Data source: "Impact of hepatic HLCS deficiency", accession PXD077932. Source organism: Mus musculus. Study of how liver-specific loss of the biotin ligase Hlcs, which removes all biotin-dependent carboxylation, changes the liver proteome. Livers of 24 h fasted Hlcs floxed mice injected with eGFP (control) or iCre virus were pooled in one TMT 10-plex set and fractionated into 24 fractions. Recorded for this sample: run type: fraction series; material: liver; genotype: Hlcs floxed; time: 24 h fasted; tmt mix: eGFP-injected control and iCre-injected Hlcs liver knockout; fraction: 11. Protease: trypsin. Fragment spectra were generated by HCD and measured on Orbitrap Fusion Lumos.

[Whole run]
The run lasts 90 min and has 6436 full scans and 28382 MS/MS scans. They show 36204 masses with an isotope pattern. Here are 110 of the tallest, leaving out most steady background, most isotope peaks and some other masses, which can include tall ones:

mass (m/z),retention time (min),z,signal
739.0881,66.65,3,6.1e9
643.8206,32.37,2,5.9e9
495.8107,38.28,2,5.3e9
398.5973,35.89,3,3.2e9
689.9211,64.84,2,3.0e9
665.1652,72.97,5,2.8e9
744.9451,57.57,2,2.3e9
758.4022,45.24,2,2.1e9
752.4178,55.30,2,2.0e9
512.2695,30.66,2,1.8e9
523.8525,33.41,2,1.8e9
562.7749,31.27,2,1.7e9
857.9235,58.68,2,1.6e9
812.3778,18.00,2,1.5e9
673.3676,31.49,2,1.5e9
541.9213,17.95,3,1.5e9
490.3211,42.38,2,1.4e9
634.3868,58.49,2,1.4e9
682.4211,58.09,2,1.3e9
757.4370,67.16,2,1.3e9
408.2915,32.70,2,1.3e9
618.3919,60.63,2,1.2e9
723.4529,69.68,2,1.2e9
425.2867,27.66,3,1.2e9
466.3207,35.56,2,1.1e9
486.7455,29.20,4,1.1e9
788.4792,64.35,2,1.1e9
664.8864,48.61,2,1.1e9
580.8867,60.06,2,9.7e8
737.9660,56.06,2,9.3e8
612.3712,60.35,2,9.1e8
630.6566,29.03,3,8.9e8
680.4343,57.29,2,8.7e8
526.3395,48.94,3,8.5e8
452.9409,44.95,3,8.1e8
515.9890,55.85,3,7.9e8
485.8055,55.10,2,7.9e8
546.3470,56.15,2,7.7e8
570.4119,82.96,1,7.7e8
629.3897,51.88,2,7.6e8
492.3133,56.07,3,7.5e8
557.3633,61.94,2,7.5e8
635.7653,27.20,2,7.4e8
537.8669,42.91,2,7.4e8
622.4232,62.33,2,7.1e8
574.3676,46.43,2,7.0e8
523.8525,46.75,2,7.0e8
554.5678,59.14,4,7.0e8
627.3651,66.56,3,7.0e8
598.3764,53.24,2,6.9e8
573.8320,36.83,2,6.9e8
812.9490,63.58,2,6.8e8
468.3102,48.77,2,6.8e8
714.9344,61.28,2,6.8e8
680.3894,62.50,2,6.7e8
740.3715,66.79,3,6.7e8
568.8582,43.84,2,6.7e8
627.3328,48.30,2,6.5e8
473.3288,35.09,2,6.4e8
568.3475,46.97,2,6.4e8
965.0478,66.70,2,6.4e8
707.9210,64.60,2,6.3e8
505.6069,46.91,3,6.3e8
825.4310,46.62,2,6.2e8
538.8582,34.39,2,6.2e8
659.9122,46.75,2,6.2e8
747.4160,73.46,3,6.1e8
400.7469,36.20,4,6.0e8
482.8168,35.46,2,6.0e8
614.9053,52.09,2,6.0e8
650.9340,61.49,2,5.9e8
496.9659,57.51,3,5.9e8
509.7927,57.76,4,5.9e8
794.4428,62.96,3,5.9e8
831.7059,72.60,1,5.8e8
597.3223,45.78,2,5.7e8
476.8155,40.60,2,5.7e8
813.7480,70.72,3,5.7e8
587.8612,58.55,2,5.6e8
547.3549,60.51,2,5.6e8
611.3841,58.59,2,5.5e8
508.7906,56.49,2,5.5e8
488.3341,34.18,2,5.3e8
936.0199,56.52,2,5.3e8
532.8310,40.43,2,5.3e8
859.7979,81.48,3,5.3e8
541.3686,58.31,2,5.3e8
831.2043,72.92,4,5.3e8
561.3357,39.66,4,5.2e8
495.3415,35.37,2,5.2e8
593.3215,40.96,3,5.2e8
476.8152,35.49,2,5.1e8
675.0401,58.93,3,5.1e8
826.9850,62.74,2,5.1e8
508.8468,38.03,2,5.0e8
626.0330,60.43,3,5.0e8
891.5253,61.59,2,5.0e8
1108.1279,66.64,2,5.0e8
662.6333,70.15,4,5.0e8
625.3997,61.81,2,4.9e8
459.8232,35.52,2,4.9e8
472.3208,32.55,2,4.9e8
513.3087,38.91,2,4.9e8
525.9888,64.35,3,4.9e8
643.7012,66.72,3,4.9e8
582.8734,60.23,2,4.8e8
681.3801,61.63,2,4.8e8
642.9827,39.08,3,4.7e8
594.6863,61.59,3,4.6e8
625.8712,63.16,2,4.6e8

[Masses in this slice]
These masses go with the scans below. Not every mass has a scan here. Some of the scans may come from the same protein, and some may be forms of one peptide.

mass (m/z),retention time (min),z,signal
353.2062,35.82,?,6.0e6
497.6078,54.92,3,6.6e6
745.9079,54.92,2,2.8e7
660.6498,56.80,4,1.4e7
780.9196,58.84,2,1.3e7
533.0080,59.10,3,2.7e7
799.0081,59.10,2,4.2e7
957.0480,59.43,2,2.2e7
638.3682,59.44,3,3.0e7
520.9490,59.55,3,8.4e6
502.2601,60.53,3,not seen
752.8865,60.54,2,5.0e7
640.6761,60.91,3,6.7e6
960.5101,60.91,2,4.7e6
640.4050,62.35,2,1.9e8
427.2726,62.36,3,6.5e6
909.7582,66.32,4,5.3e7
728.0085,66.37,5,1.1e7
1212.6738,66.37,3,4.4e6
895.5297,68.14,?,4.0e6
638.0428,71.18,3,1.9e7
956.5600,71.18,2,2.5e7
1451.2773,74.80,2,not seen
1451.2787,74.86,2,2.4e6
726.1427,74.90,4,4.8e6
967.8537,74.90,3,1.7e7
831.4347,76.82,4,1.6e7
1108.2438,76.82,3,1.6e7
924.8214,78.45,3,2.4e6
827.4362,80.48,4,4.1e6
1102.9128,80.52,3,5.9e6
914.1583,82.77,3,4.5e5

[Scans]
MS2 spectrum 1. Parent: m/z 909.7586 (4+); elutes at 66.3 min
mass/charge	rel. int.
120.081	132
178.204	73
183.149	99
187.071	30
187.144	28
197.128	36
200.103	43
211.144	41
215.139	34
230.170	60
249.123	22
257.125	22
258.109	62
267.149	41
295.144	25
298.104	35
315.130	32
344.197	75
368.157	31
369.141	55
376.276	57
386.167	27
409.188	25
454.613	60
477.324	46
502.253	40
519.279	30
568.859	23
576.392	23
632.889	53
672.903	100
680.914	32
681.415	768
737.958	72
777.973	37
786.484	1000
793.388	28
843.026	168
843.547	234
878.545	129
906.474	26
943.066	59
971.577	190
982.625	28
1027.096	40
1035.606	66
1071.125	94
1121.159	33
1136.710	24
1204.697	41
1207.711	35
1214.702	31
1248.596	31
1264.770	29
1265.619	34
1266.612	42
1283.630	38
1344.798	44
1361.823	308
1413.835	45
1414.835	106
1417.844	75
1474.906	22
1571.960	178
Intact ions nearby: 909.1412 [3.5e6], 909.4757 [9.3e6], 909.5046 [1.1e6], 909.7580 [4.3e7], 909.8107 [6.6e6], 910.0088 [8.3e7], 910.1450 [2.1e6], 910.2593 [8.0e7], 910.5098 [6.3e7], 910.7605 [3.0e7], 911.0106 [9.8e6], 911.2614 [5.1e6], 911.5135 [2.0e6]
Marked peaks:
y13++: 786.484
y11++: 681.415
y11: 1361.823
y6: 843.547
y17++: 971.577
y13: 1571.960
y14++: 843.026
imm F: 120.081
y15++: 878.545
y11-NH3++: 672.903
int LP-CO: 183.149
y19++: 1071.125
b3-H2O: 344.197
y12++: 737.958
y18++: 1035.606
int GEA: 258.109
tag ion: 230.170
y11+++: 454.613
y16++: 943.066
y1: 376.276
y10++: 632.889
y2: 477.324
y11-NH3: 1344.798
int AQ: 200.103
b12-NH3: 1266.612
int FF-CO: 267.149
int LP: 211.144
y18-NH3++: 1027.096
b12: 1283.630
y13-NH3++: 777.973
b2-H2O: 197.128
b12-H2O: 1265.619
b2: 215.139
int QGE: 315.130
int PGAHR: 519.279
int GE: 187.071
y10: 1264.770
y7-NH3: 982.625
a2: 187.144
b7-H2O: 793.388
int AQGE: 386.167
b8-H2O: 906.474
int FF: 295.144
int FFN: 409.188
y8: 1136.710
y3: 576.392
y8++: 568.859
int TF: 249.123
y12: 1474.906
int AQG: 257.125
Possible identities:
#1 LTFFNSTLNTSGLVAQGEALPIPGAHRPGLVTK(tmt), firm
Protein: Cytosolic 10-formyltetrahydrofolate dehydrogenase (Aldh1l1, Q8R0Y6)

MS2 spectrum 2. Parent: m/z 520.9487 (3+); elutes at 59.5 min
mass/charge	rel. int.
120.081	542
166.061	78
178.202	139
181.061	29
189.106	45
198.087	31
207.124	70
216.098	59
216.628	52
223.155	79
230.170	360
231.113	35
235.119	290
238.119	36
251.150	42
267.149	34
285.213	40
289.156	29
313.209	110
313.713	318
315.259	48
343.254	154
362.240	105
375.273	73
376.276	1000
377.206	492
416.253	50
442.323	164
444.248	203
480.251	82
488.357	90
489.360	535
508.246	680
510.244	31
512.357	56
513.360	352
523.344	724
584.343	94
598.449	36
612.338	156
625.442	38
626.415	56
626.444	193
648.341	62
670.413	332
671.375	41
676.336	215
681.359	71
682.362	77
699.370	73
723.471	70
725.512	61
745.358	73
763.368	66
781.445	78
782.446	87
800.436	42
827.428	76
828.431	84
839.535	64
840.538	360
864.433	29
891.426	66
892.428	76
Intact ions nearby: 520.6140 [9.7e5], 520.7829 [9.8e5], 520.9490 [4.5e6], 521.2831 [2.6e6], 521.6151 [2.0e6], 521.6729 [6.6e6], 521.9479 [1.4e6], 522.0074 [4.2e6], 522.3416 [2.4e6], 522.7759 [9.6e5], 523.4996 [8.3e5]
Marked peaks:
y1: 376.276
y2: 523.344
b2: 508.246
imm F: 120.081
b1: 377.206
tag ion: 230.170
y3: 670.413
b4: 676.336
b2-CH4SO: 444.248
b4-CH4SO: 612.338
a2: 480.251
y4-NH3: 781.445
b6-CH4SO: 827.428
b5-CH4SO: 699.370
b5-H2O: 745.358
b6: 891.426
b5: 763.368
a4: 648.341
int SQ: 216.098
int SQ-H2O: 198.087
Possible identities:
#1 (tmt)-M(ox)MPASQFFK(tmt), firm
Protein: Cytosolic 10-formyltetrahydrofolate dehydrogenase (Aldh1l1, Q8R0Y6)
Probably co-isolated: (tmt)-LVAIVDPHIK(tmt)/3 at m/z 521.67, with b2 442.323, y2 489.360, b3 513.360, y3 626.415, b4 626.444, y4 723.471, b5 725.512, b6 840.538

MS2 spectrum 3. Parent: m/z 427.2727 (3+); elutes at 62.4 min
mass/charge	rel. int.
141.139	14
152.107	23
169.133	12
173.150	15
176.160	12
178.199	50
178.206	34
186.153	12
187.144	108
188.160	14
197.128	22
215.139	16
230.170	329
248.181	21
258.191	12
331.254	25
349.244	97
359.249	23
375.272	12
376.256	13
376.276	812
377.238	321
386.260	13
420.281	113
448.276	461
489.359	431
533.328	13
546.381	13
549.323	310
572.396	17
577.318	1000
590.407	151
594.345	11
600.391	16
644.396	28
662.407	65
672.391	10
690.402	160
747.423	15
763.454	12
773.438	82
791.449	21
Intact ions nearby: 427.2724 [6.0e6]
Marked peaks:
b3: 577.318
y1: 376.276
b2: 448.276
y2: 489.359
tag ion: 230.170
b1: 377.238
a3: 549.323
b4: 690.402
y3: 590.407
a2: 420.281
int LT-CO: 187.144
a1: 349.244
b5-H2O: 773.438
a4: 662.407
y1-NH3: 359.249
int LT-H2O: 197.128
b5: 791.449
y3-H2O: 572.396
int LT: 215.139
a5: 763.454
b4-H2O: 672.391
Possible identities:
#1 (tmt)-FAELTLK(tmt), firm
Protein: Cytosolic 10-formyltetrahydrofolate dehydrogenase (Aldh1l1, Q8R0Y6)

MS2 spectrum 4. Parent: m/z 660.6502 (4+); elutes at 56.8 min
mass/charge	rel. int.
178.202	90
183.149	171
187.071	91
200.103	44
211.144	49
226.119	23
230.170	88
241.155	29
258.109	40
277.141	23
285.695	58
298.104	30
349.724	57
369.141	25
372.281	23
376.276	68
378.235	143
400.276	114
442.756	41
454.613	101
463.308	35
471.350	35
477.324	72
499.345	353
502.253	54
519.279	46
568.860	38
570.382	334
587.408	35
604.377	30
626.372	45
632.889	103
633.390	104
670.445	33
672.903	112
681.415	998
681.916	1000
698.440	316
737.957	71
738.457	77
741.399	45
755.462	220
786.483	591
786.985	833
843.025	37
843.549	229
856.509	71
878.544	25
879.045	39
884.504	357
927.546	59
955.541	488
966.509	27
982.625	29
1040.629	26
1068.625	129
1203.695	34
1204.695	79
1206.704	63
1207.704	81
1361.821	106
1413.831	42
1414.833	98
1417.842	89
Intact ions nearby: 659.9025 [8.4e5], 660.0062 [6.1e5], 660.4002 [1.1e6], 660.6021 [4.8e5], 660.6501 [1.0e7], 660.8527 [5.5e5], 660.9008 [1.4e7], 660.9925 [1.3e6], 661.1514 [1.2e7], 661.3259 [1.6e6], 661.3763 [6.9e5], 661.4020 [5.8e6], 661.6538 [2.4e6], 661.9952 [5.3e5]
Relative to scan 1, the neutral mass is about 996.43 Da lighter. Recurring here: scan 1's y10++, y11, y11++, y11+++, y12++, y13++, y14++ and y15++.
Marked peaks:
y11++ isotope: 681.916
y11++: 681.415
y13++ isotope: 786.985
y13++: 786.483
b8: 955.541
b7: 884.504
b3: 499.345
b4: 570.382
b5: 698.440
y6: 843.549
b6: 755.462
int LP-CO: 183.149
b9: 1068.625
b2: 400.276
y11-NH3++: 672.903
y11: 1361.821
y10++ isotope: 633.390
y10++: 632.889
y11+++: 454.613
b13-H2O: 1414.833
int GE: 187.071
tag ion: 230.170
y12++ isotope: 738.457
y2: 477.324
a7: 856.509
y12++: 737.957
y1: 376.276
a8: 927.546
int LP: 211.144
int PGAHR: 519.279
int AQ: 200.103
int GEA: 258.109
y15++ isotope: 879.045
y8++: 568.860
y14++: 843.025
a3: 471.350
a5: 670.445
y9++: 604.377
y7-NH3: 982.625
a9: 1040.629
y15++: 878.544
int PGA: 226.119
a2: 372.281
Possible identities:
#1 (tmt)-GLVAQGEALPIPGAHRPGLVTK(tmt), firm
Protein: Cytosolic 10-formyltetrahydrofolate dehydrogenase (Aldh1l1, Q8R0Y6)

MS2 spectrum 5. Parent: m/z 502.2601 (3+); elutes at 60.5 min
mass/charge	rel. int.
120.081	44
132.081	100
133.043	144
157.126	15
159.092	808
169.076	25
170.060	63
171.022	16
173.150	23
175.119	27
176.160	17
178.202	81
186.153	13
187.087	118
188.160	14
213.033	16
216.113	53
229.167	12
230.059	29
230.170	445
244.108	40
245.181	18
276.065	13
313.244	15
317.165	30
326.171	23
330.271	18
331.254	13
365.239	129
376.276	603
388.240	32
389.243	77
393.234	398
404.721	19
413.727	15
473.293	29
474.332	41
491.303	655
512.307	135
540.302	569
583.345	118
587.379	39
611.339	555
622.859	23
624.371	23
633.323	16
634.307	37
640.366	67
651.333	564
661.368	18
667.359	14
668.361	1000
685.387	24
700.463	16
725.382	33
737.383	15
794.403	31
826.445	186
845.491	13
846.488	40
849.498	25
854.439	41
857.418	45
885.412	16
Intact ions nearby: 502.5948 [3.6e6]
Marked peaks:
b4: 668.361
imm W: 159.092
y2: 491.303
y1: 376.276
b2: 540.302
y3: 651.333
b3: 611.339
tag ion: 230.170
b1: 393.234
a5: 826.445
imm C(cam): 133.043
a2: 512.307
a1: 365.239
a3: 583.345
a4: 640.366
int GW-CO: 216.113
imm F: 120.081
b5: 854.439
int GW: 244.108
y3-NH3: 634.307
y3-H2O++: 317.165
y2-H2O: 473.293
y3++: 326.171
y3-H2O: 633.323
int C(cam)D: 276.065
Possible identities:
#1 (tmt)-YFAGWC(cam)DK(tmt), firm
Protein: Cytosolic 10-formyltetrahydrofolate dehydrogenase (Aldh1l1, Q8R0Y6) (or a close relative)

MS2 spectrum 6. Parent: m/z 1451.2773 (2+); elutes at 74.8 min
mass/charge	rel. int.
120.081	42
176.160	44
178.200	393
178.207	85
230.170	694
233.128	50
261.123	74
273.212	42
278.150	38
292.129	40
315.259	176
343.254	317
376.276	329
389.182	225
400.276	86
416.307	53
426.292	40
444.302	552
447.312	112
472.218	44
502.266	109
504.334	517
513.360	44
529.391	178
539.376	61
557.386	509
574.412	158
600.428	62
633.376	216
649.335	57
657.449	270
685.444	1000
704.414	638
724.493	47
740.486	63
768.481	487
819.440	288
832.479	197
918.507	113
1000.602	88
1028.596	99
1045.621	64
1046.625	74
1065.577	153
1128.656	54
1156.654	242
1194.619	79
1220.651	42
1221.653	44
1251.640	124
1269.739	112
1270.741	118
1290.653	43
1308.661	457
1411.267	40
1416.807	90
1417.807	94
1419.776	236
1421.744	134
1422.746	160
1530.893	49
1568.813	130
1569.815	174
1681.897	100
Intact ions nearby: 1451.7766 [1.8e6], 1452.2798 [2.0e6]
Marked peaks:
b4: 685.444
tag ion: 230.170
y5: 704.414
b2: 444.302
y3: 504.334
b3: 557.386
b5-CH4SO: 768.481
y11: 1308.661
y1: 376.276
b1: 343.254
y6: 819.440
a4: 657.449
b8-CH4SO: 1156.654
int LQM(ox): 389.182
y4: 633.376
b5: 832.479
a3: 529.391
a1: 315.259
y13 isotope: 1569.815
y12 isotope: 1422.746
y8: 1065.577
y12: 1421.744
y13: 1568.813
y10: 1251.640
b9-CH4SO isotope: 1270.741
y7: 918.507
y2: 447.312
b9-CH4SO: 1269.739
int PYQL: 502.266
y14: 1681.897
b7-CH4SO: 1028.596
b10-CH4SO isotope: 1417.807
b10-CH4SO: 1416.807
y9: 1194.619
int PY: 261.123
b3-H2O: 539.376
int PYQLF: 649.335
a2: 416.307
int PY-CO: 233.128
b8 isotope: 1221.653
y11-H2O: 1290.653
b8: 1220.651
imm F: 120.081
int YQ: 292.129
b2-H2O: 426.292
Possible identities:
#1 (tmt)-LTLQM(ox)PYQLFIGGEFVDAEGAK(tmt), firm
Protein: Cytosolic 10-formyltetrahydrofolate dehydrogenase (Aldh1l1, Q8R0Y6)

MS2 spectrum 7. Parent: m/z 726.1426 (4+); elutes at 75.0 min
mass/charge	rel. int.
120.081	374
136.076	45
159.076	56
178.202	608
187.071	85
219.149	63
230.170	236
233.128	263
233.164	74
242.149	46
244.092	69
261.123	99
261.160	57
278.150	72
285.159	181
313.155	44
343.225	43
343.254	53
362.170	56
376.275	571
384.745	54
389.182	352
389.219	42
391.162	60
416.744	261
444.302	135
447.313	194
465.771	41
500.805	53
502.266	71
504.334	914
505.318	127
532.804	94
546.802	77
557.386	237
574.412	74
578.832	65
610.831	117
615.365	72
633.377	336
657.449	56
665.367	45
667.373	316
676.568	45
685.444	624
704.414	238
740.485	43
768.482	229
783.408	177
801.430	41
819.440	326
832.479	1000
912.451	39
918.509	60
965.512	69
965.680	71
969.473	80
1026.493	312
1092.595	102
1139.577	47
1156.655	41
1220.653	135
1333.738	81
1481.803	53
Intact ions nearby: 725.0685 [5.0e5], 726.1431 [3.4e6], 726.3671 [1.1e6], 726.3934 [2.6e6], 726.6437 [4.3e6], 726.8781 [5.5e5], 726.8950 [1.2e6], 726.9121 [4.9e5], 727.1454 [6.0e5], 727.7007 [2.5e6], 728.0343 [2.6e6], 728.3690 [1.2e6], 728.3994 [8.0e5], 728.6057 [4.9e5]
Same neutral mass as scan 6, at another charge and at about the same time. The peaks in common include scan 6's b8, y1, y2, y3, y4, y5, y6 and y7.
Marked peaks:
b5: 832.479
y3: 504.334
b4: 685.444
y1: 376.275
imm F: 120.081
int PYQ: 389.182
y4: 633.377
y6: 819.440
int PY-CO: 233.128
y5: 704.414
b3: 557.386
tag ion: 230.170
b5-CH4SO: 768.482
y2: 447.313
b2: 444.302
b8: 1220.653
b7: 1092.595
int PY: 261.123
int GE: 187.071
b9: 1333.738
int LF-CO: 233.164
y4-H2O: 615.365
int PYQL: 502.266
int GGE: 244.092
y7: 918.509
int GGEF: 391.162
int LF: 261.160
int GE-CO: 159.076
a4: 657.449
int FVD: 362.170
b1: 343.254
int LQ: 242.149
imm Y: 136.076
int QLF: 389.219
y6-H2O: 801.430
b8-CH4SO: 1156.655
Possible identities:
#1 (tmt)-LTLQM(ox)PYQLFIGGEFVDAEGAK(tmt), firm
Protein: Cytosolic 10-formyltetrahydrofolate dehydrogenase (Aldh1l1, Q8R0Y6)

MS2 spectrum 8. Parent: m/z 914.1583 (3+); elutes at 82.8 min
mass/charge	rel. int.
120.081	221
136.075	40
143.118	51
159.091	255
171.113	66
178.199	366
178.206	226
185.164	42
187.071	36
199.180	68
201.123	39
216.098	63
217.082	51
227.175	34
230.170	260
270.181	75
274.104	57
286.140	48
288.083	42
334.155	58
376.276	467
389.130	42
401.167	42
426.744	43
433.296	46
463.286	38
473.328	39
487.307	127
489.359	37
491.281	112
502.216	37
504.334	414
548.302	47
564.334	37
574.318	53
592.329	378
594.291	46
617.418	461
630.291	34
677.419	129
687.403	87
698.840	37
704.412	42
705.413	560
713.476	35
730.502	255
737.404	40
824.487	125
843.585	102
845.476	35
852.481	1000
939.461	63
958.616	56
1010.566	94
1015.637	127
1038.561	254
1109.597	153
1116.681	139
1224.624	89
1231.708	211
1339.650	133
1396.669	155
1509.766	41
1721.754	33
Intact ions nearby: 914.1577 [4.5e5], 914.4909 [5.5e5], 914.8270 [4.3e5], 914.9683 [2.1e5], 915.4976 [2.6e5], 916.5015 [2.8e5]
Marked peaks:
b6: 852.481
b5: 705.413
y1: 376.276
y3: 617.418
y2: 504.334
b4: 592.329
tag ion: 230.170
imm W: 159.091
y4: 730.502
b7: 1038.561
imm F: 120.081
y9: 1231.708
b11: 1396.669
b8: 1109.597
y8: 1116.681
b10: 1339.650
a5: 677.419
y2-NH3: 487.307
y7: 1015.637
a6: 824.487
b3: 491.281
y5: 843.585
a7: 1010.566
b9: 1224.624
b5-H2O: 687.403
int LL-CO: 199.180
int GL: 171.113
int FW: 334.155
int DTG: 274.104
y6: 958.616
b4-H2O: 574.318
int GL-CO: 143.118
int DT: 217.082
int DGL: 286.140
int DTGD: 389.130
int DDGL: 401.167
int DDG: 288.083
b12: 1509.766
a3: 463.286
a4: 564.334
int AD: 187.071
y4-NH3: 713.476
int LL: 227.175
Possible identities:
#1 (tmt)-GGFTIFWADDGLDTGDLLLQK(tmt), firm
Protein: Cytosolic 10-formyltetrahydrofolate dehydrogenase (Aldh1l1, Q8R0Y6)

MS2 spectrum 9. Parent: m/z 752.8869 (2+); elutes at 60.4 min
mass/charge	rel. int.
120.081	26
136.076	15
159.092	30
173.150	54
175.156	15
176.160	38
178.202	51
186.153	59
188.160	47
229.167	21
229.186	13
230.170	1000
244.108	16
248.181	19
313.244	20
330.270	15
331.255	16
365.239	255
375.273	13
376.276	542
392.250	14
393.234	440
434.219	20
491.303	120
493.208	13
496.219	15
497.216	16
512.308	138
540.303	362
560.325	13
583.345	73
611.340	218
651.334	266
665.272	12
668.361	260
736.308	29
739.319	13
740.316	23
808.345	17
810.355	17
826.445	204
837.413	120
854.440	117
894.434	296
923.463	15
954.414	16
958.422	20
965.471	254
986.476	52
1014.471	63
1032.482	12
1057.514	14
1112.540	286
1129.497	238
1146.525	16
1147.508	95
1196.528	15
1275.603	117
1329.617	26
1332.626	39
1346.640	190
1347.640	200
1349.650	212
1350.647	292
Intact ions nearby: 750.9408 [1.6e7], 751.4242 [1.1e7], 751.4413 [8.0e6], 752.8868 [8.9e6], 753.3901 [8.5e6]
The same neutral mass as scan 5, at another charge and at about the same time. Shared peaks include scan 5's b1, b2, b3, b4, b5, y1, y2 and y3.
Marked peaks:
tag ion: 230.170
y1: 376.276
b1: 393.234
b2: 540.303
y5: 894.434
y7: 1112.540
y3: 651.334
b4: 668.361
a1: 365.239
y6: 965.471
b7: 1129.497
b3: 611.340
a5: 826.445
a2: 512.308
y2: 491.303
y4: 837.413
b5: 854.440
a3: 583.345
b6: 1014.471
a6: 986.476
imm W: 159.092
imm F: 120.081
int GW: 244.108
imm Y: 136.076
Possible identities:
#1 (tmt)-YFAGWC(cam)DK(tmt), firm
Protein: Cytosolic 10-formyltetrahydrofolate dehydrogenase (Aldh1l1, Q8R0Y6) (or a close relative)

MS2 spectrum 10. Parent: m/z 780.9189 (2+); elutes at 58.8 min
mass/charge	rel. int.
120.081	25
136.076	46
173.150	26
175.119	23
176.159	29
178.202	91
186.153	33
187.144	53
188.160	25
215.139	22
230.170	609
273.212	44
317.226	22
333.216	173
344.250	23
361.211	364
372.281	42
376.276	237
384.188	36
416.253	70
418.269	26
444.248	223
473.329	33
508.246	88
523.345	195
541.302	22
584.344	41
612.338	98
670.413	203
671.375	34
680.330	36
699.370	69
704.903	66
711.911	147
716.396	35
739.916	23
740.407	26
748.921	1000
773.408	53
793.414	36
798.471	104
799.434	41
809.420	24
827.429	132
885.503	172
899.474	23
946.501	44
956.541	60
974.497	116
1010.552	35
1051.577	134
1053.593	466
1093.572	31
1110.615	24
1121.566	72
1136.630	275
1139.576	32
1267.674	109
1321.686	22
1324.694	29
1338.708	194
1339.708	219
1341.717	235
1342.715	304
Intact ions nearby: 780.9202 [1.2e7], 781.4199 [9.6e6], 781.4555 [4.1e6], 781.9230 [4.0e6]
The same neutral mass as scan 2, in a different charge state. A modification may sit on another residue here, which would move the fragments between the two sites. The peaks in common include that scan's b2, y1, y2 and y3.
Marked peaks:
precursor-CH4SO++: 748.921
tag ion: 230.170
y7: 1053.593
b1: 361.211
y8-CH4SO: 1136.630
y1: 376.276
b2-CH4SO: 444.248
y3: 670.413
y2: 523.345
a1: 333.216
y5: 885.503
b6-CH4SO: 827.429
b7-CH4SO: 974.497
y4: 798.471
b4-CH4SO: 612.338
b2: 508.246
b8-CH4SO: 1121.566
b5-CH4SO: 699.370
y6: 956.541
int PASQ: 384.188
imm F: 120.081
b3-CH4SO: 541.302
Possible identities:
#1 (tmt)-MM(ox)PASQFFK(tmt), firm
Protein: Cytosolic 10-formyltetrahydrofolate dehydrogenase (Aldh1l1, Q8R0Y6)

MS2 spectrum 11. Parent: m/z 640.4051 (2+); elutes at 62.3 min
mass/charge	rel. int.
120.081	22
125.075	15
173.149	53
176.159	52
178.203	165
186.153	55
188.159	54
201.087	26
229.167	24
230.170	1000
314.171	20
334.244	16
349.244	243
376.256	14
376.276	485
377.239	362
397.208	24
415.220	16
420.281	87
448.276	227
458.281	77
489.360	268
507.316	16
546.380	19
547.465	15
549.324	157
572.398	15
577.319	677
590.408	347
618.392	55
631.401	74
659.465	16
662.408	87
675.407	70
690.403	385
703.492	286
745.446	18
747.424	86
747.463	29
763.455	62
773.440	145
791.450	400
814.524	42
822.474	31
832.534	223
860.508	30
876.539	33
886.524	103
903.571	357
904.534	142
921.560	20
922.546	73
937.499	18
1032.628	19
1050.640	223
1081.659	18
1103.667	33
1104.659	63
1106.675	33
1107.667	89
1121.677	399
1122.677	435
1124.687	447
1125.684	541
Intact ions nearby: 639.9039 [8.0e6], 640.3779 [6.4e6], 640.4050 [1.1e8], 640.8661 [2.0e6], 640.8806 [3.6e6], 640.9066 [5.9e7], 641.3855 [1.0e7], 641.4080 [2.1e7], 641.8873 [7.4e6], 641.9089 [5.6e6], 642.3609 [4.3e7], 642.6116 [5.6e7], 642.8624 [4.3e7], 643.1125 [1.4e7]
Same neutral mass as scan 3, at another charge and at about the same time. The peaks in common include that scan's b1, b2, b3, b4, b5, y1, y2 and y3.
Marked peaks:
tag ion: 230.170
b3: 577.319
y1: 376.276
b5: 791.450
b4: 690.403
b1: 377.239
y6: 903.571
y3: 590.408
y4: 703.492
y2: 489.360
a1: 349.244
b2: 448.276
y5: 832.534
a3: 549.324
b5-H2O: 773.440
b6: 904.534
b6-H2O: 886.524
a2: 420.281
a4: 662.408
precursor-H2O++: 631.401
a5: 763.455
y5-H2O: 814.524
a6: 876.539
int AE: 201.087
imm F: 120.081
int AEL: 314.171
int AELT: 415.220
y3-H2O: 572.398
Possible identities:
#1 (tmt)-FAELTLK(tmt), firm
Protein: Cytosolic 10-formyltetrahydrofolate dehydrogenase (Aldh1l1, Q8R0Y6)

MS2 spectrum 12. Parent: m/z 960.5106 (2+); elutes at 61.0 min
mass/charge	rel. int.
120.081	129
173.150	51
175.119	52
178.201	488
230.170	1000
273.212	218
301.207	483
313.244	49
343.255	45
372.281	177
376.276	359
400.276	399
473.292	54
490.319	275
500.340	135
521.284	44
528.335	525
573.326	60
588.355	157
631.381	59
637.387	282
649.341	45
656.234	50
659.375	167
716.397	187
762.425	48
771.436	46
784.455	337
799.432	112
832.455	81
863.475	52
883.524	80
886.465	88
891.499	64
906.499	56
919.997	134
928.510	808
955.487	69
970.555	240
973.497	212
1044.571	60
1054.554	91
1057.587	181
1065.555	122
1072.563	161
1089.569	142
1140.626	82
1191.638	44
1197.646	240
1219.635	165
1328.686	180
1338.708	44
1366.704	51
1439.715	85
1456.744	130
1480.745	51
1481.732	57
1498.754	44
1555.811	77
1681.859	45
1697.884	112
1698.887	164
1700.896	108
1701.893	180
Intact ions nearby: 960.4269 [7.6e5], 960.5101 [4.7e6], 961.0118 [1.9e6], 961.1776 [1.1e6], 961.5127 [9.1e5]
Marked peaks:
tag ion: 230.170
precursor-CH4SO++: 928.510
b3: 528.335
b1: 301.207
b2: 400.276
y1: 376.276
y4: 784.455
y3: 637.387
y2: 490.319
y9-CH4SO: 1197.646
y6: 970.555
a1: 273.212
b8-CH4SO: 973.497
b5: 716.397
y7: 1057.587
y10-CH4SO: 1328.686
a2: 372.281
b4: 659.375
b10-CH4SO: 1219.635
b9-CH4SO: 1072.563
a3: 500.340
y11-CH4SO: 1456.744
imm F: 120.081
b6-CH4SO: 799.432
b7-CH4SO: 886.465
y8-CH4SO: 1140.626
y5: 883.524
y12-CH4SO: 1555.811
a4: 631.381
y2-NH3: 473.292
b11-CH4SO: 1366.704
b12-CH4SO: 1480.745
Possible identities:
#1 (tmt)-AVQMGM(ox)SSVFFNK(tmt), firm
Protein: Cytosolic 10-formyltetrahydrofolate dehydrogenase (Aldh1l1, Q8R0Y6)

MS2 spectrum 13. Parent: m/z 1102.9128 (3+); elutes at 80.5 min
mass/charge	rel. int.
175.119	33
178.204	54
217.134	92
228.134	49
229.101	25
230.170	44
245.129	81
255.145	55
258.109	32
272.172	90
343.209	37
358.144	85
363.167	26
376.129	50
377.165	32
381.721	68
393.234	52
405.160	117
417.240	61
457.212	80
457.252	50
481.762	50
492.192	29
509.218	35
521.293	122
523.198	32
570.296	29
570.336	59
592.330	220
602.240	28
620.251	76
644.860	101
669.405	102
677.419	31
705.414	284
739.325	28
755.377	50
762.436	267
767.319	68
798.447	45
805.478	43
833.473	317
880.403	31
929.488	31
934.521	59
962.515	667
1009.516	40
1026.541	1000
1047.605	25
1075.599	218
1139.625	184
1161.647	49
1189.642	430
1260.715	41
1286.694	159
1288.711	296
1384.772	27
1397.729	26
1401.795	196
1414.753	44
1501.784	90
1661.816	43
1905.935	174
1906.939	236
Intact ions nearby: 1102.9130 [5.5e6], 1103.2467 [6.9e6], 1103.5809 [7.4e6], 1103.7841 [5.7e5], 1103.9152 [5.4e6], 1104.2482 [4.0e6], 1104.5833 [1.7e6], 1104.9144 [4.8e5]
Marked peaks:
y9: 1026.541
b7: 962.515
b9: 1189.642
b6: 833.473
b10: 1288.711
b4: 705.414
b5: 762.436
y16 isotope: 1906.939
b3: 592.330
b8: 1075.599
b11: 1401.795
y10: 1139.625
y16: 1905.935
y11: 1286.694
b2: 521.293
int PFC(cam): 405.160
y6: 669.405
int PF-CO: 217.134
y2: 272.172
y13: 1501.784
int PME: 358.144
int PF: 245.129
int PMEV: 457.212
int PFC(cam)SQ: 620.251
int PFC(cam)SQF: 767.319
a7: 934.521
y5: 570.336
y2-NH3: 255.145
b1: 393.234
int C(cam)SQ: 376.129
y4: 457.252
int LN: 228.134
a9: 1161.647
y7: 798.447
tag ion: 230.170
y12: 1414.753
y14: 1661.816
a6: 805.478
a10: 1260.715
y9-NH3: 1009.516
y3: 343.209
y1: 175.119
int GAE: 258.109
int FC(cam)SQ: 523.198
y8: 929.488
a4: 677.419
int PFC(cam)S: 492.192
int PMEVI: 570.296
b11-NH3: 1384.772
int SQF: 363.167
y12-NH3: 1397.729
a8: 1047.605
int PM: 229.101
Possible identities:
#1 (tmt)-YQALGAELNVLPFC(cam)SQFIPMEVINAPR, firm
Protein: Cytosolic 10-formyltetrahydrofolate dehydrogenase (Aldh1l1, Q8R0Y6)

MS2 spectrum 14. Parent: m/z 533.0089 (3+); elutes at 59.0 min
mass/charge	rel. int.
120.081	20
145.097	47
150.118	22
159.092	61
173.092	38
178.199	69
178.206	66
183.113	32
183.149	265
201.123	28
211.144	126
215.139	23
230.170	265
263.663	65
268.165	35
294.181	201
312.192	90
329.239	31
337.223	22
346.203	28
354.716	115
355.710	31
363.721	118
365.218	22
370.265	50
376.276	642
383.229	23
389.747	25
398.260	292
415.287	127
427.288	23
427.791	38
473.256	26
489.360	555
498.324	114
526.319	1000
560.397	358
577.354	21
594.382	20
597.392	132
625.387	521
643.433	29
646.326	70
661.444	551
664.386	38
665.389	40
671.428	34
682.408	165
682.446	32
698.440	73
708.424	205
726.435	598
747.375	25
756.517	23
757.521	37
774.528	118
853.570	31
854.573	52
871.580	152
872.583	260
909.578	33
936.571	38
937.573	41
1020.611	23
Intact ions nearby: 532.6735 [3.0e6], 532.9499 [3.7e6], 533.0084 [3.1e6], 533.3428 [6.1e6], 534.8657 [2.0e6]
Marked peaks:
b3: 526.319
y1: 376.276
b5: 726.435
y2: 489.360
y4: 661.444
b4: 625.387
y3: 560.397
b2: 398.260
tag ion: 230.170
int PL-CO: 183.149
b5-H2O: 708.424
int TPL-H2O: 294.181
y6: 871.580
a4: 597.392
int PL: 211.144
y5: 774.528
a3: 498.324
int TPL: 312.192
a5: 698.440
a2: 370.265
int TA-CO: 145.097
b7 isotope: 937.573
b7: 936.571
int TA: 173.092
int VT-H2O: 183.113
y6-H2O: 853.570
y4-H2O: 643.433
int VT: 201.123
int LT: 215.139
int PLTA: 383.229
y6-H2O++: 427.288
y5-H2O: 756.517
Possible identities:
#1 (tmt)-PAQVTPLTALK(tmt), firm
Protein: Cytosolic 10-formyltetrahydrofolate dehydrogenase (Aldh1l1, Q8R0Y6) (or a close relative)

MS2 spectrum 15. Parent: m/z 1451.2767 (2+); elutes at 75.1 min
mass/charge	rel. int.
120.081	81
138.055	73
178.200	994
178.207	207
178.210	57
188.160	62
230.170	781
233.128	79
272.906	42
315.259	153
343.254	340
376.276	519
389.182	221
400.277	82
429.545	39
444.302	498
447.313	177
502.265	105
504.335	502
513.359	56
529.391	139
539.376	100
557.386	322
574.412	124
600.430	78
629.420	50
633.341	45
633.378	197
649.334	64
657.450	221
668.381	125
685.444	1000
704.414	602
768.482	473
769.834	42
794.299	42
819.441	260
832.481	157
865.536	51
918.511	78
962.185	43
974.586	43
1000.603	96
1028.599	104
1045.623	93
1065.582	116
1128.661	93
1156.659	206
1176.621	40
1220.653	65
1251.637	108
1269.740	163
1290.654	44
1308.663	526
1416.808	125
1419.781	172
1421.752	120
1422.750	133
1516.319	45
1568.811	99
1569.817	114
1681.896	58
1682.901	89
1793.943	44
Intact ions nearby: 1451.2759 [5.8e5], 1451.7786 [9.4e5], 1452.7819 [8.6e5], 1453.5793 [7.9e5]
The same precursor as scan 6 and at about the same time. Shared peaks include scan 6's y6, y7, y8, y10, y11, y12, y13 and y14.
Marked peaks:
b4: 685.444
tag ion: 230.170
y5: 704.414
y11: 1308.663
y1: 376.276
y3: 504.335
b2: 444.302
b5-CH4SO: 768.482
b1: 343.254
b3: 557.386
y6: 819.441
int LQM(ox): 389.182
a4: 657.450
b8-CH4SO: 1156.659
y4: 633.378
y2: 447.313
b9-CH4SO: 1269.740
b5: 832.481
a1: 315.259
a3: 529.391
y12 isotope: 1422.750
b10-CH4SO: 1416.808
y12: 1421.752
y8: 1065.582
y13 isotope: 1569.817
y10: 1251.637
int PYQL: 502.265
b7-CH4SO: 1028.599
b3-H2O: 539.376
y13: 1568.811
y14 isotope: 1682.901
imm F: 120.081
y7: 918.511
b8: 1220.653
int PYQLF: 649.334
y14: 1681.896
b6-CH4SO: 865.536
y11-H2O: 1290.654
Possible identities:
#1 (tmt)-LTLQM(ox)PYQLFIGGEFVDAEGAK(tmt), firm
Protein: Cytosolic 10-formyltetrahydrofolate dehydrogenase (Aldh1l1, Q8R0Y6)

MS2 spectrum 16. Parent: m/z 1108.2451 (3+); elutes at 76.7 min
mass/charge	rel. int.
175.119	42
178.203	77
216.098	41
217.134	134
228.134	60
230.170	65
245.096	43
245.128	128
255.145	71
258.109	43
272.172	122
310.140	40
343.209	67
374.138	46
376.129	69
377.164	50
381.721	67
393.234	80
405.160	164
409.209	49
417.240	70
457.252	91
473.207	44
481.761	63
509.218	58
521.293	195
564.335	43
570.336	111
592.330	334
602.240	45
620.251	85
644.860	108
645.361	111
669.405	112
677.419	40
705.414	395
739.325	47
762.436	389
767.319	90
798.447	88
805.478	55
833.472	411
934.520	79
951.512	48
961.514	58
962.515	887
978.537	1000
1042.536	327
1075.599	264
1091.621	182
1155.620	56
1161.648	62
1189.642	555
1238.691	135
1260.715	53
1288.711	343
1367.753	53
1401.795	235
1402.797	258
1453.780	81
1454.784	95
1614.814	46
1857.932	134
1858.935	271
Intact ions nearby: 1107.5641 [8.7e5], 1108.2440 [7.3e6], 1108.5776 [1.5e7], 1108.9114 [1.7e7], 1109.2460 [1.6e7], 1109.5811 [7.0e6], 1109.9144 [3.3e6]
Compared with scan 13, the neutral mass is about 16.00 Da heavier. The peaks in common include scan 13's b11, y1, y2, y3, y4, y5, y6 and y7. Shifted by that mass: scan 13's y9 to 1042.536, y10 to 1155.620.
Marked peaks:
y9-CH4SO: 978.537
b7: 962.515
b9: 1189.642
b6: 833.472
b4: 705.414
b5: 762.436
b10: 1288.711
b3: 592.330
y9: 1042.536
y16-CH4SO isotope: 1858.935
b8: 1075.599
b11 isotope: 1402.797
b11: 1401.795
b2: 521.293
y10-CH4SO: 1091.621
int PFC(cam): 405.160
y11-CH4SO: 1238.691
int PF-CO: 217.134
y16-CH4SO: 1857.932
int PF: 245.128
y2: 272.172
y6: 669.405
y5: 570.336
y13-CH4SO isotope: 1454.784
y4: 457.252
int PFC(cam)SQF: 767.319
y7: 798.447
int PFC(cam)SQ: 620.251
y13-CH4SO: 1453.780
b1: 393.234
a7: 934.520
y2-NH3: 255.145
int C(cam)SQ: 376.129
y3: 343.209
tag ion: 230.170
a9: 1161.648
int LN: 228.134
y10: 1155.620
a6: 805.478
a10: 1260.715
int PM(ox)E: 374.138
int PM(ox)EV: 473.207
int PM(ox): 245.096
int GAE: 258.109
a3: 564.335
y1: 175.119
int SQ: 216.098
a4: 677.419
Possible identities:
#1 (tmt)-YQALGAELNVLPFC(cam)SQFIPM(ox)EVINAPR, firm
Protein: Cytosolic 10-formyltetrahydrofolate dehydrogenase (Aldh1l1, Q8R0Y6)

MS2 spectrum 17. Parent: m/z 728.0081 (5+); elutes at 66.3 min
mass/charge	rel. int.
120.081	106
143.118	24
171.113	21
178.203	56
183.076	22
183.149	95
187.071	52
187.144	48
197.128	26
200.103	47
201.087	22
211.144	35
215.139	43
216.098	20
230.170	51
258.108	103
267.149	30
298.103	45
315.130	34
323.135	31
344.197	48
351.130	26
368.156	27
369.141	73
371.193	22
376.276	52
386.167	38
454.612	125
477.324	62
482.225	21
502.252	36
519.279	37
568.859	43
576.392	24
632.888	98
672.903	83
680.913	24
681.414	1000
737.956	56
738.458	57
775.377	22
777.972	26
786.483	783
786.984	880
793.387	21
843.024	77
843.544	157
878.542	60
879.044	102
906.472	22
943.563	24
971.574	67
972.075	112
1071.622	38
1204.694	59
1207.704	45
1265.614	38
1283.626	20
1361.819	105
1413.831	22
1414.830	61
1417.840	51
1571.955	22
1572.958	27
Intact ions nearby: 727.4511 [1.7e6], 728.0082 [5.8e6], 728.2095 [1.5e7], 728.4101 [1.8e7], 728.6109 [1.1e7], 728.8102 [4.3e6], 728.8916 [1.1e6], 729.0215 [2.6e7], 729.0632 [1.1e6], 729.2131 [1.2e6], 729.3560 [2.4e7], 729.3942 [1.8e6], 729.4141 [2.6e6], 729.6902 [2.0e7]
Same neutral mass as scan 1, at another charge and at about the same time. The peaks in common include that scan's y11++, y11+++, y12++, y13, y13++, y14++, y15++ and y17++.
Marked peaks:
y11++: 681.414
y13++ isotope: 786.984
y13++: 786.483
y6: 843.544
y11+++: 454.612
y17++ isotope: 972.075
imm F: 120.081
y11: 1361.819
int GEA: 258.108
y15++ isotope: 879.044
y10++: 632.888
int LP-CO: 183.149
y11-NH3++: 672.903
y14++: 843.024
y17++: 971.574
y2: 477.324
y15++: 878.542
y12++ isotope: 738.458
y12++: 737.956
int GE: 187.071
y1: 376.276
tag ion: 230.170
a2: 187.144
b3-H2O: 344.197
int AQ: 200.103
b2: 215.139
y8++: 568.859
b12-H2O: 1265.614
int AQGE: 386.167
int PGAHR: 519.279
int LP: 211.144
int QGE: 315.130
y13 isotope: 1572.958
y13-NH3++: 777.972
b2-H2O: 197.128
int GL-CO: 143.118
y3: 576.392
int GEAL: 371.193
int EA-H2O: 183.076
b8-H2O: 906.472
int EA: 201.087
y13: 1571.955
b7-H2O: 793.387
int GL: 171.113
int NT: 216.098
b12: 1283.626
Possible identities:
#1 LTFFNSTLNTSGLVAQGEALPIPGAHRPGLVTK(tmt), good
Protein: Cytosolic 10-formyltetrahydrofolate dehydrogenase (Aldh1l1, Q8R0Y6)

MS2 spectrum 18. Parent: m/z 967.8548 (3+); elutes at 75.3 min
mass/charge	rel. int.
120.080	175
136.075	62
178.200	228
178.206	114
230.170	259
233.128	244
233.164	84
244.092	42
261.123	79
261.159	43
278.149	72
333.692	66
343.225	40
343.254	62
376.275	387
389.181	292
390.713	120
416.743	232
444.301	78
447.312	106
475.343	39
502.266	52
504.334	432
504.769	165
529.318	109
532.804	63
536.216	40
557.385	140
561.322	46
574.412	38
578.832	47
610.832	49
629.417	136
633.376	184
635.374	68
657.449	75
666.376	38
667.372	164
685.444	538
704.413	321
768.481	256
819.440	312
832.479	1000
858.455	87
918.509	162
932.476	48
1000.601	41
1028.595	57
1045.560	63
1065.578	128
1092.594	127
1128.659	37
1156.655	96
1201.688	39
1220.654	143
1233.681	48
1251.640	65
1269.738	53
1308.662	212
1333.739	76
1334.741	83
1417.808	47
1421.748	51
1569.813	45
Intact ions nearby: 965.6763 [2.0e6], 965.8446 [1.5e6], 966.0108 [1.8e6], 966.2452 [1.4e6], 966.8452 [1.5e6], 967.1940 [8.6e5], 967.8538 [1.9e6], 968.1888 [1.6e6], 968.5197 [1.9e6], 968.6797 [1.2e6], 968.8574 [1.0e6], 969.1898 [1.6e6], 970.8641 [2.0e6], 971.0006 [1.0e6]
Same neutral mass as scan 7, at another charge and at about the same time. Recurring here: scan 7's b9, y1, y2, y3, y4, y5, y6 and y7.
Marked peaks:
b5: 832.479
b4: 685.444
y3: 504.334
y1: 376.275
y5: 704.413
y6: 819.440
int LQM(ox): 389.181
tag ion: 230.170
b5-CH4SO: 768.481
int PY-CO: 233.128
y11: 1308.662
y4: 633.376
imm F: 120.080
y7: 918.509
b8: 1220.654
b3: 557.385
y8: 1065.578
b7: 1092.594
y2: 447.312
b8-CH4SO: 1156.655
int LF-CO: 233.164
b9 isotope: 1334.741
int PY: 261.123
b2: 444.301
b9: 1333.739
a4: 657.449
y10: 1251.640
imm Y: 136.075
b1: 343.254
b7-CH4SO: 1028.595
b9-CH4SO: 1269.738
int PYQL: 502.266
y12: 1421.748
int LF: 261.159
int GGE: 244.092
int QM(ox)PY: 536.216
Possible identities:
#1 (tmt)-LTLQM(ox)PYQLFIGGEFVDAEGAK(tmt), firm
Protein: Cytosolic 10-formyltetrahydrofolate dehydrogenase (Aldh1l1, Q8R0Y6)

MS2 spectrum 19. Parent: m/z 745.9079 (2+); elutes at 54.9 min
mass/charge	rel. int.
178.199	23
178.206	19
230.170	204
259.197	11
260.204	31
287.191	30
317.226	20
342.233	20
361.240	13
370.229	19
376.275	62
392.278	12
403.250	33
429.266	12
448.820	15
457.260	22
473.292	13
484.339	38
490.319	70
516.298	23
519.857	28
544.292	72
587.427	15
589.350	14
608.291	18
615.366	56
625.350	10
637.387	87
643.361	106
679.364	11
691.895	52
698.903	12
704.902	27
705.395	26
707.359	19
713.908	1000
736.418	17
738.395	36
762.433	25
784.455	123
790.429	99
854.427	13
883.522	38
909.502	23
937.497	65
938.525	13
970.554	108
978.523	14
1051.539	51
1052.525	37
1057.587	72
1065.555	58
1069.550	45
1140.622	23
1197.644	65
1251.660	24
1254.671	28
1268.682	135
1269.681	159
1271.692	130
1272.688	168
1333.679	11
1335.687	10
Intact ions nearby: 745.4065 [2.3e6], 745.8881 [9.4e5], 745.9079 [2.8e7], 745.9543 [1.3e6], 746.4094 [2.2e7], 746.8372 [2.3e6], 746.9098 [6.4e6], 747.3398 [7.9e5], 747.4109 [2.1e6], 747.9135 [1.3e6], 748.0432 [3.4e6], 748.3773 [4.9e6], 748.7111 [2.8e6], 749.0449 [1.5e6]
Relative to scan 12, the neutral mass is about 429.21 Da lighter. Shared peaks include scan 12's y1, y2, y3, y4, y5, y6 and y7. Shifted by that mass: that scan's b5 to 287.191 (b1 here).
Marked peaks:
precursor-CH4SO++: 713.908
tag ion: 230.170
y4: 784.455
y6: 970.554
b5-CH4SO: 643.361
b6-CH4SO: 790.429
y3: 637.387
b4-CH4SO: 544.292
y7: 1057.587
y2: 490.319
b7-CH4SO: 937.497
y1: 376.275
b8-CH4SO: 1051.539
y5: 883.522
b1: 287.191
y8-CH4SO: 1140.622
b3-CH4SO: 457.260
b2-CH4SO: 370.229
b5: 707.359
b4: 608.291
y2-NH3: 473.292
b6: 854.427
a5: 679.364
a1: 259.197
Possible identities:
#1 (tmt)-GM(ox)SSVFFNK(tmt), firm
Protein: Cytosolic 10-formyltetrahydrofolate dehydrogenase (Aldh1l1, Q8R0Y6)

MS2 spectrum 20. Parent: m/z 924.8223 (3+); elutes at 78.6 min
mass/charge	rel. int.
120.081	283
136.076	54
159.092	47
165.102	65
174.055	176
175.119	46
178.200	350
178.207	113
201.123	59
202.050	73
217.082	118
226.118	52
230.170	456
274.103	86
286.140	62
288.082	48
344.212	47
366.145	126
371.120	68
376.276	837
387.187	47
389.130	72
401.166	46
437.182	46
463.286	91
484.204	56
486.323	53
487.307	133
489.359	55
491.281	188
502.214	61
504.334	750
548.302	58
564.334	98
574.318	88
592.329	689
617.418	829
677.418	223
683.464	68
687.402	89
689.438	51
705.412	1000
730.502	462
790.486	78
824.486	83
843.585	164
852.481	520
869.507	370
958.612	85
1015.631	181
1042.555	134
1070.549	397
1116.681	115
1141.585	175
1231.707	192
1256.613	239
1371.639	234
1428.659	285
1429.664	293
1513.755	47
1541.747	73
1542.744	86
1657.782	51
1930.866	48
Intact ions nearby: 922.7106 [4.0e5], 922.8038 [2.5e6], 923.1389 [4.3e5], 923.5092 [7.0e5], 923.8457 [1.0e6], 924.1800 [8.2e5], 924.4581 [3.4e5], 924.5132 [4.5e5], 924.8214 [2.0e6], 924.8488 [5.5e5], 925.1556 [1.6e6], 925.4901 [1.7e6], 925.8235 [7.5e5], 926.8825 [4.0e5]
Relative to scan 8, this peptide measures about 31.99 Da heavier. Shared peaks include scan 8's y2, y3, y4, y5, y6, y7, y8 and y9. Shifted by that mass: that scan's b7 to 1070.549, b8 to 1141.585, b9 to 1256.613, b10 to 1371.639, b11 to 1428.659.
Marked peaks:
b5: 705.412
y1: 376.276
y3: 617.418
y2: 504.334
b4: 592.329
b6: 852.481
y4: 730.502
tag ion: 230.170
b7: 1070.549
b11 isotope: 1429.664
b11: 1428.659
imm F: 120.081
b9: 1256.613
b10: 1371.639
a5: 677.418
y9: 1231.707
b3: 491.281
y7: 1015.631
b8: 1141.585
y5: 843.585
a7: 1042.555
y2-NH3: 487.307
int FW(diox): 366.145
int DT: 217.082
y8: 1116.681
a4: 564.334
a3: 463.286
b5-H2O: 687.402
b4-H2O: 574.318
b12 isotope: 1542.744
int DTG: 274.103
y6: 958.612
a6: 824.486
b12: 1541.747
int DTGD: 389.130
int DGL: 286.140
y2-H2O: 486.323
int DDG: 288.082
b2: 344.212
imm W: 159.092
a12: 1513.755
int GLDT: 387.187
int DDGL: 401.166
int FW(diox)A: 437.182
Possible identities:
#1 (tmt)-GGFTIFW(diox)ADDGLDTGDLLLQK(tmt), good
Protein: Cytosolic 10-formyltetrahydrofolate dehydrogenase (Aldh1l1, Q8R0Y6)

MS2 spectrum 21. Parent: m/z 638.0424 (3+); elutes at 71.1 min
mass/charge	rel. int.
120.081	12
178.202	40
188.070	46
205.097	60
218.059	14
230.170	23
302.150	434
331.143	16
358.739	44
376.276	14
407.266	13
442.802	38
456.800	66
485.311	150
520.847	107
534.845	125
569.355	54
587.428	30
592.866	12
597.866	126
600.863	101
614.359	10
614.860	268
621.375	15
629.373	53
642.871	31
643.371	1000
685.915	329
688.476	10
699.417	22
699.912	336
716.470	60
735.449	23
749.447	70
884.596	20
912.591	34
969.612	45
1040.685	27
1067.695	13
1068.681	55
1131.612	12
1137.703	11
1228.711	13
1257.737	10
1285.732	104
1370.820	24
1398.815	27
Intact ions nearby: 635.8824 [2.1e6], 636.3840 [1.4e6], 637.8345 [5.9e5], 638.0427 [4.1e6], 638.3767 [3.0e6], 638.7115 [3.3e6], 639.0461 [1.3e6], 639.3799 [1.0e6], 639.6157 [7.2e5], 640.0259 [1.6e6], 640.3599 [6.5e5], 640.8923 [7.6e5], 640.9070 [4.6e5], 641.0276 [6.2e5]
Marked peaks:
b8++: 643.371
y2: 302.150
b9++: 699.912
b7++: 614.860
b5++: 485.311
b6++: 534.845
b8: 1285.732
b10++: 749.447
b4++: 456.800
y1: 205.097
b2: 716.470
b6: 1068.681
b5: 969.612
b2++: 358.739
b4: 912.591
b1: 587.428
a6: 1040.685
b9: 1398.815
a9: 1370.820
tag ion: 230.170
a4: 884.596
int C(cam)GI: 331.143
int C(cam)G: 218.059
b3++: 407.266
b7: 1228.711
a2: 688.476
a8: 1257.737
Possible identities:
#1 (tmt)-K(tmt)EPVGVC(cam)GIVIPW, firm
Protein: Cytosolic 10-formyltetrahydrofolate dehydrogenase (Aldh1l1, Q8R0Y6)

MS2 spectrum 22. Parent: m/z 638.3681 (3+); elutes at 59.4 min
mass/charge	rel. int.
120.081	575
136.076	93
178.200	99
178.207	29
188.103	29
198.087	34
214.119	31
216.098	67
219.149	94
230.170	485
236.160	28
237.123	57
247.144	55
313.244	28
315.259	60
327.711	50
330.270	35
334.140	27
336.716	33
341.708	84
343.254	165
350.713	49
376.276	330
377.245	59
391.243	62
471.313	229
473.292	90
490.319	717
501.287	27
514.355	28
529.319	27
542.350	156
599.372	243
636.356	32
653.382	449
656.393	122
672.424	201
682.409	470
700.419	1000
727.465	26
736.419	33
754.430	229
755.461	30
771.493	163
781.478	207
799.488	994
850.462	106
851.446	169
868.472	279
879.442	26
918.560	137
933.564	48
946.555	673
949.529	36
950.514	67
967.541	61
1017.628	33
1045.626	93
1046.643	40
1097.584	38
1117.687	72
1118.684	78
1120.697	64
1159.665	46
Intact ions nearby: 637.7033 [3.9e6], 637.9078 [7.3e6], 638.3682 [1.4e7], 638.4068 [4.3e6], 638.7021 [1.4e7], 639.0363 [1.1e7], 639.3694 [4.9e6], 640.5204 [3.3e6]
Marked peaks:
b5: 700.419
b6: 799.488
y2: 490.319
b7: 946.555
imm F: 120.081
tag ion: 230.170
b5-H2O: 682.409
y3: 653.382
y1: 376.276
y5: 868.472
b4: 599.372
y4: 754.430
b2: 471.313
b6-H2O: 781.478
a5: 672.424
y5-NH3: 851.446
b1: 343.254
a6: 771.493
b3: 542.350
a7: 918.560
y5-H2O: 850.462
int VF-CO: 219.149
b8: 1045.626
imm Y: 136.076
y2-NH3: 473.292
y6-NH3: 950.514
int NT: 216.098
y6: 967.541
a1: 315.259
int VF: 247.144
b9: 1159.665
y7-NH3: 1097.584
y6-H2O: 949.529
int NT-H2O: 198.087
y4-H2O: 736.419
a8: 1017.628
y3-NH3: 636.356
int VN: 214.119
int NT-CO: 188.103
a3: 514.355
Possible identities:
#1 (tmt)-LQAGTVFVNTYNK(tmt), firm
Protein: Cytosolic 10-formyltetrahydrofolate dehydrogenase (Aldh1l1, Q8R0Y6)

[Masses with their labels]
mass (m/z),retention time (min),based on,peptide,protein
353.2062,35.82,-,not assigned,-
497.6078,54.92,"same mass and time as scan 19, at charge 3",(tmt)-GM(ox)SSVFFNK(tmt),Aldh1l1
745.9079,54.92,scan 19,(tmt)-GM(ox)SSVFFNK(tmt),Aldh1l1
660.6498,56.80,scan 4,(tmt)-GLVAQGEALPIPGAHRPGLVTK(tmt),Aldh1l1
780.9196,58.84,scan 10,(tmt)-MM(ox)PASQFFK(tmt),Aldh1l1
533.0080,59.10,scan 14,(tmt)-PAQVTPLTALK(tmt),Aldh1l1 (or a close relative)
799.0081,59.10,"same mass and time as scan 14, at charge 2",(tmt)-PAQVTPLTALK(tmt),Aldh1l1 (or a close relative)
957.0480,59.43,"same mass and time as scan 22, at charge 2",(tmt)-LQAGTVFVNTYNK(tmt),Aldh1l1
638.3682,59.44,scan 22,(tmt)-LQAGTVFVNTYNK(tmt),Aldh1l1
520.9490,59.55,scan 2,(tmt)-M(ox)MPASQFFK(tmt),Aldh1l1
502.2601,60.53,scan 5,(tmt)-YFAGWC(cam)DK(tmt),Aldh1l1 (or a close relative)
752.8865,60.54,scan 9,(tmt)-YFAGWC(cam)DK(tmt),Aldh1l1 (or a close relative)
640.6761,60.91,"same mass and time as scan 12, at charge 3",(tmt)-AVQMGM(ox)SSVFFNK(tmt),Aldh1l1
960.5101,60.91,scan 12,(tmt)-AVQMGM(ox)SSVFFNK(tmt),Aldh1l1
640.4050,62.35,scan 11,(tmt)-FAELTLK(tmt),Aldh1l1
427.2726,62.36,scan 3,(tmt)-FAELTLK(tmt),Aldh1l1
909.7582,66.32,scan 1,LTFFNSTLNTSGLVAQGEALPIPGAHRPGLVTK(tmt),Aldh1l1
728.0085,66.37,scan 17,LTFFNSTLNTSGLVAQGEALPIPGAHRPGLVTK(tmt),Aldh1l1
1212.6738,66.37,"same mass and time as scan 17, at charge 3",LTFFNSTLNTSGLVAQGEALPIPGAHRPGLVTK(tmt),Aldh1l1
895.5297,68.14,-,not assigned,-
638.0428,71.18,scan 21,(tmt)-K(tmt)EPVGVC(cam)GIVIPW,Aldh1l1
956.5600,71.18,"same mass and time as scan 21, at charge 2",(tmt)-K(tmt)EPVGVC(cam)GIVIPW,Aldh1l1
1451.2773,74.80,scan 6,(tmt)-LTLQM(ox)PYQLFIGGEFVDAEGAK(tmt),Aldh1l1
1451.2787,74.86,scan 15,(tmt)-LTLQM(ox)PYQLFIGGEFVDAEGAK(tmt),Aldh1l1
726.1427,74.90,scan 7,(tmt)-LTLQM(ox)PYQLFIGGEFVDAEGAK(tmt),Aldh1l1
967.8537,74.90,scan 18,(tmt)-LTLQM(ox)PYQLFIGGEFVDAEGAK(tmt),Aldh1l1
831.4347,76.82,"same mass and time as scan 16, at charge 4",(tmt)-YQALGAELNVLPFC(cam)SQFIPM(ox)EVINAPR,Aldh1l1
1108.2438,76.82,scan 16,(tmt)-YQALGAELNVLPFC(cam)SQFIPM(ox)EVINAPR,Aldh1l1
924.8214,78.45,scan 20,(tmt)-GGFTIFW(diox)ADDGLDTGDLLLQK(tmt),Aldh1l1
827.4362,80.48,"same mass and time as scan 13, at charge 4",(tmt)-YQALGAELNVLPFC(cam)SQFIPMEVINAPR,Aldh1l1
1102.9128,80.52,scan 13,(tmt)-YQALGAELNVLPFC(cam)SQFIPMEVINAPR,Aldh1l1
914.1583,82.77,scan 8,(tmt)-GGFTIFWADDGLDTGDLLLQK(tmt),Aldh1l1

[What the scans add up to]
- Scans 1, 2, 3, 4, 5, 6, 7, 8, 9, 10, 11, 12, 13, 14, 15, 16, 17, 18, 19, 20, 21 and 22: 13 peptides of Cytosolic 10-formyltetrahydrofolate dehydrogenase (Aldh1l1, Q8R0Y6). These scans cover residues 73-99, 130-150, 242-274, 299-307, 416-437, 532-539, 561-573, 598-615, 691-703 and 853-865 of its 902 residues. 2 of the peptides could also come from a close relative.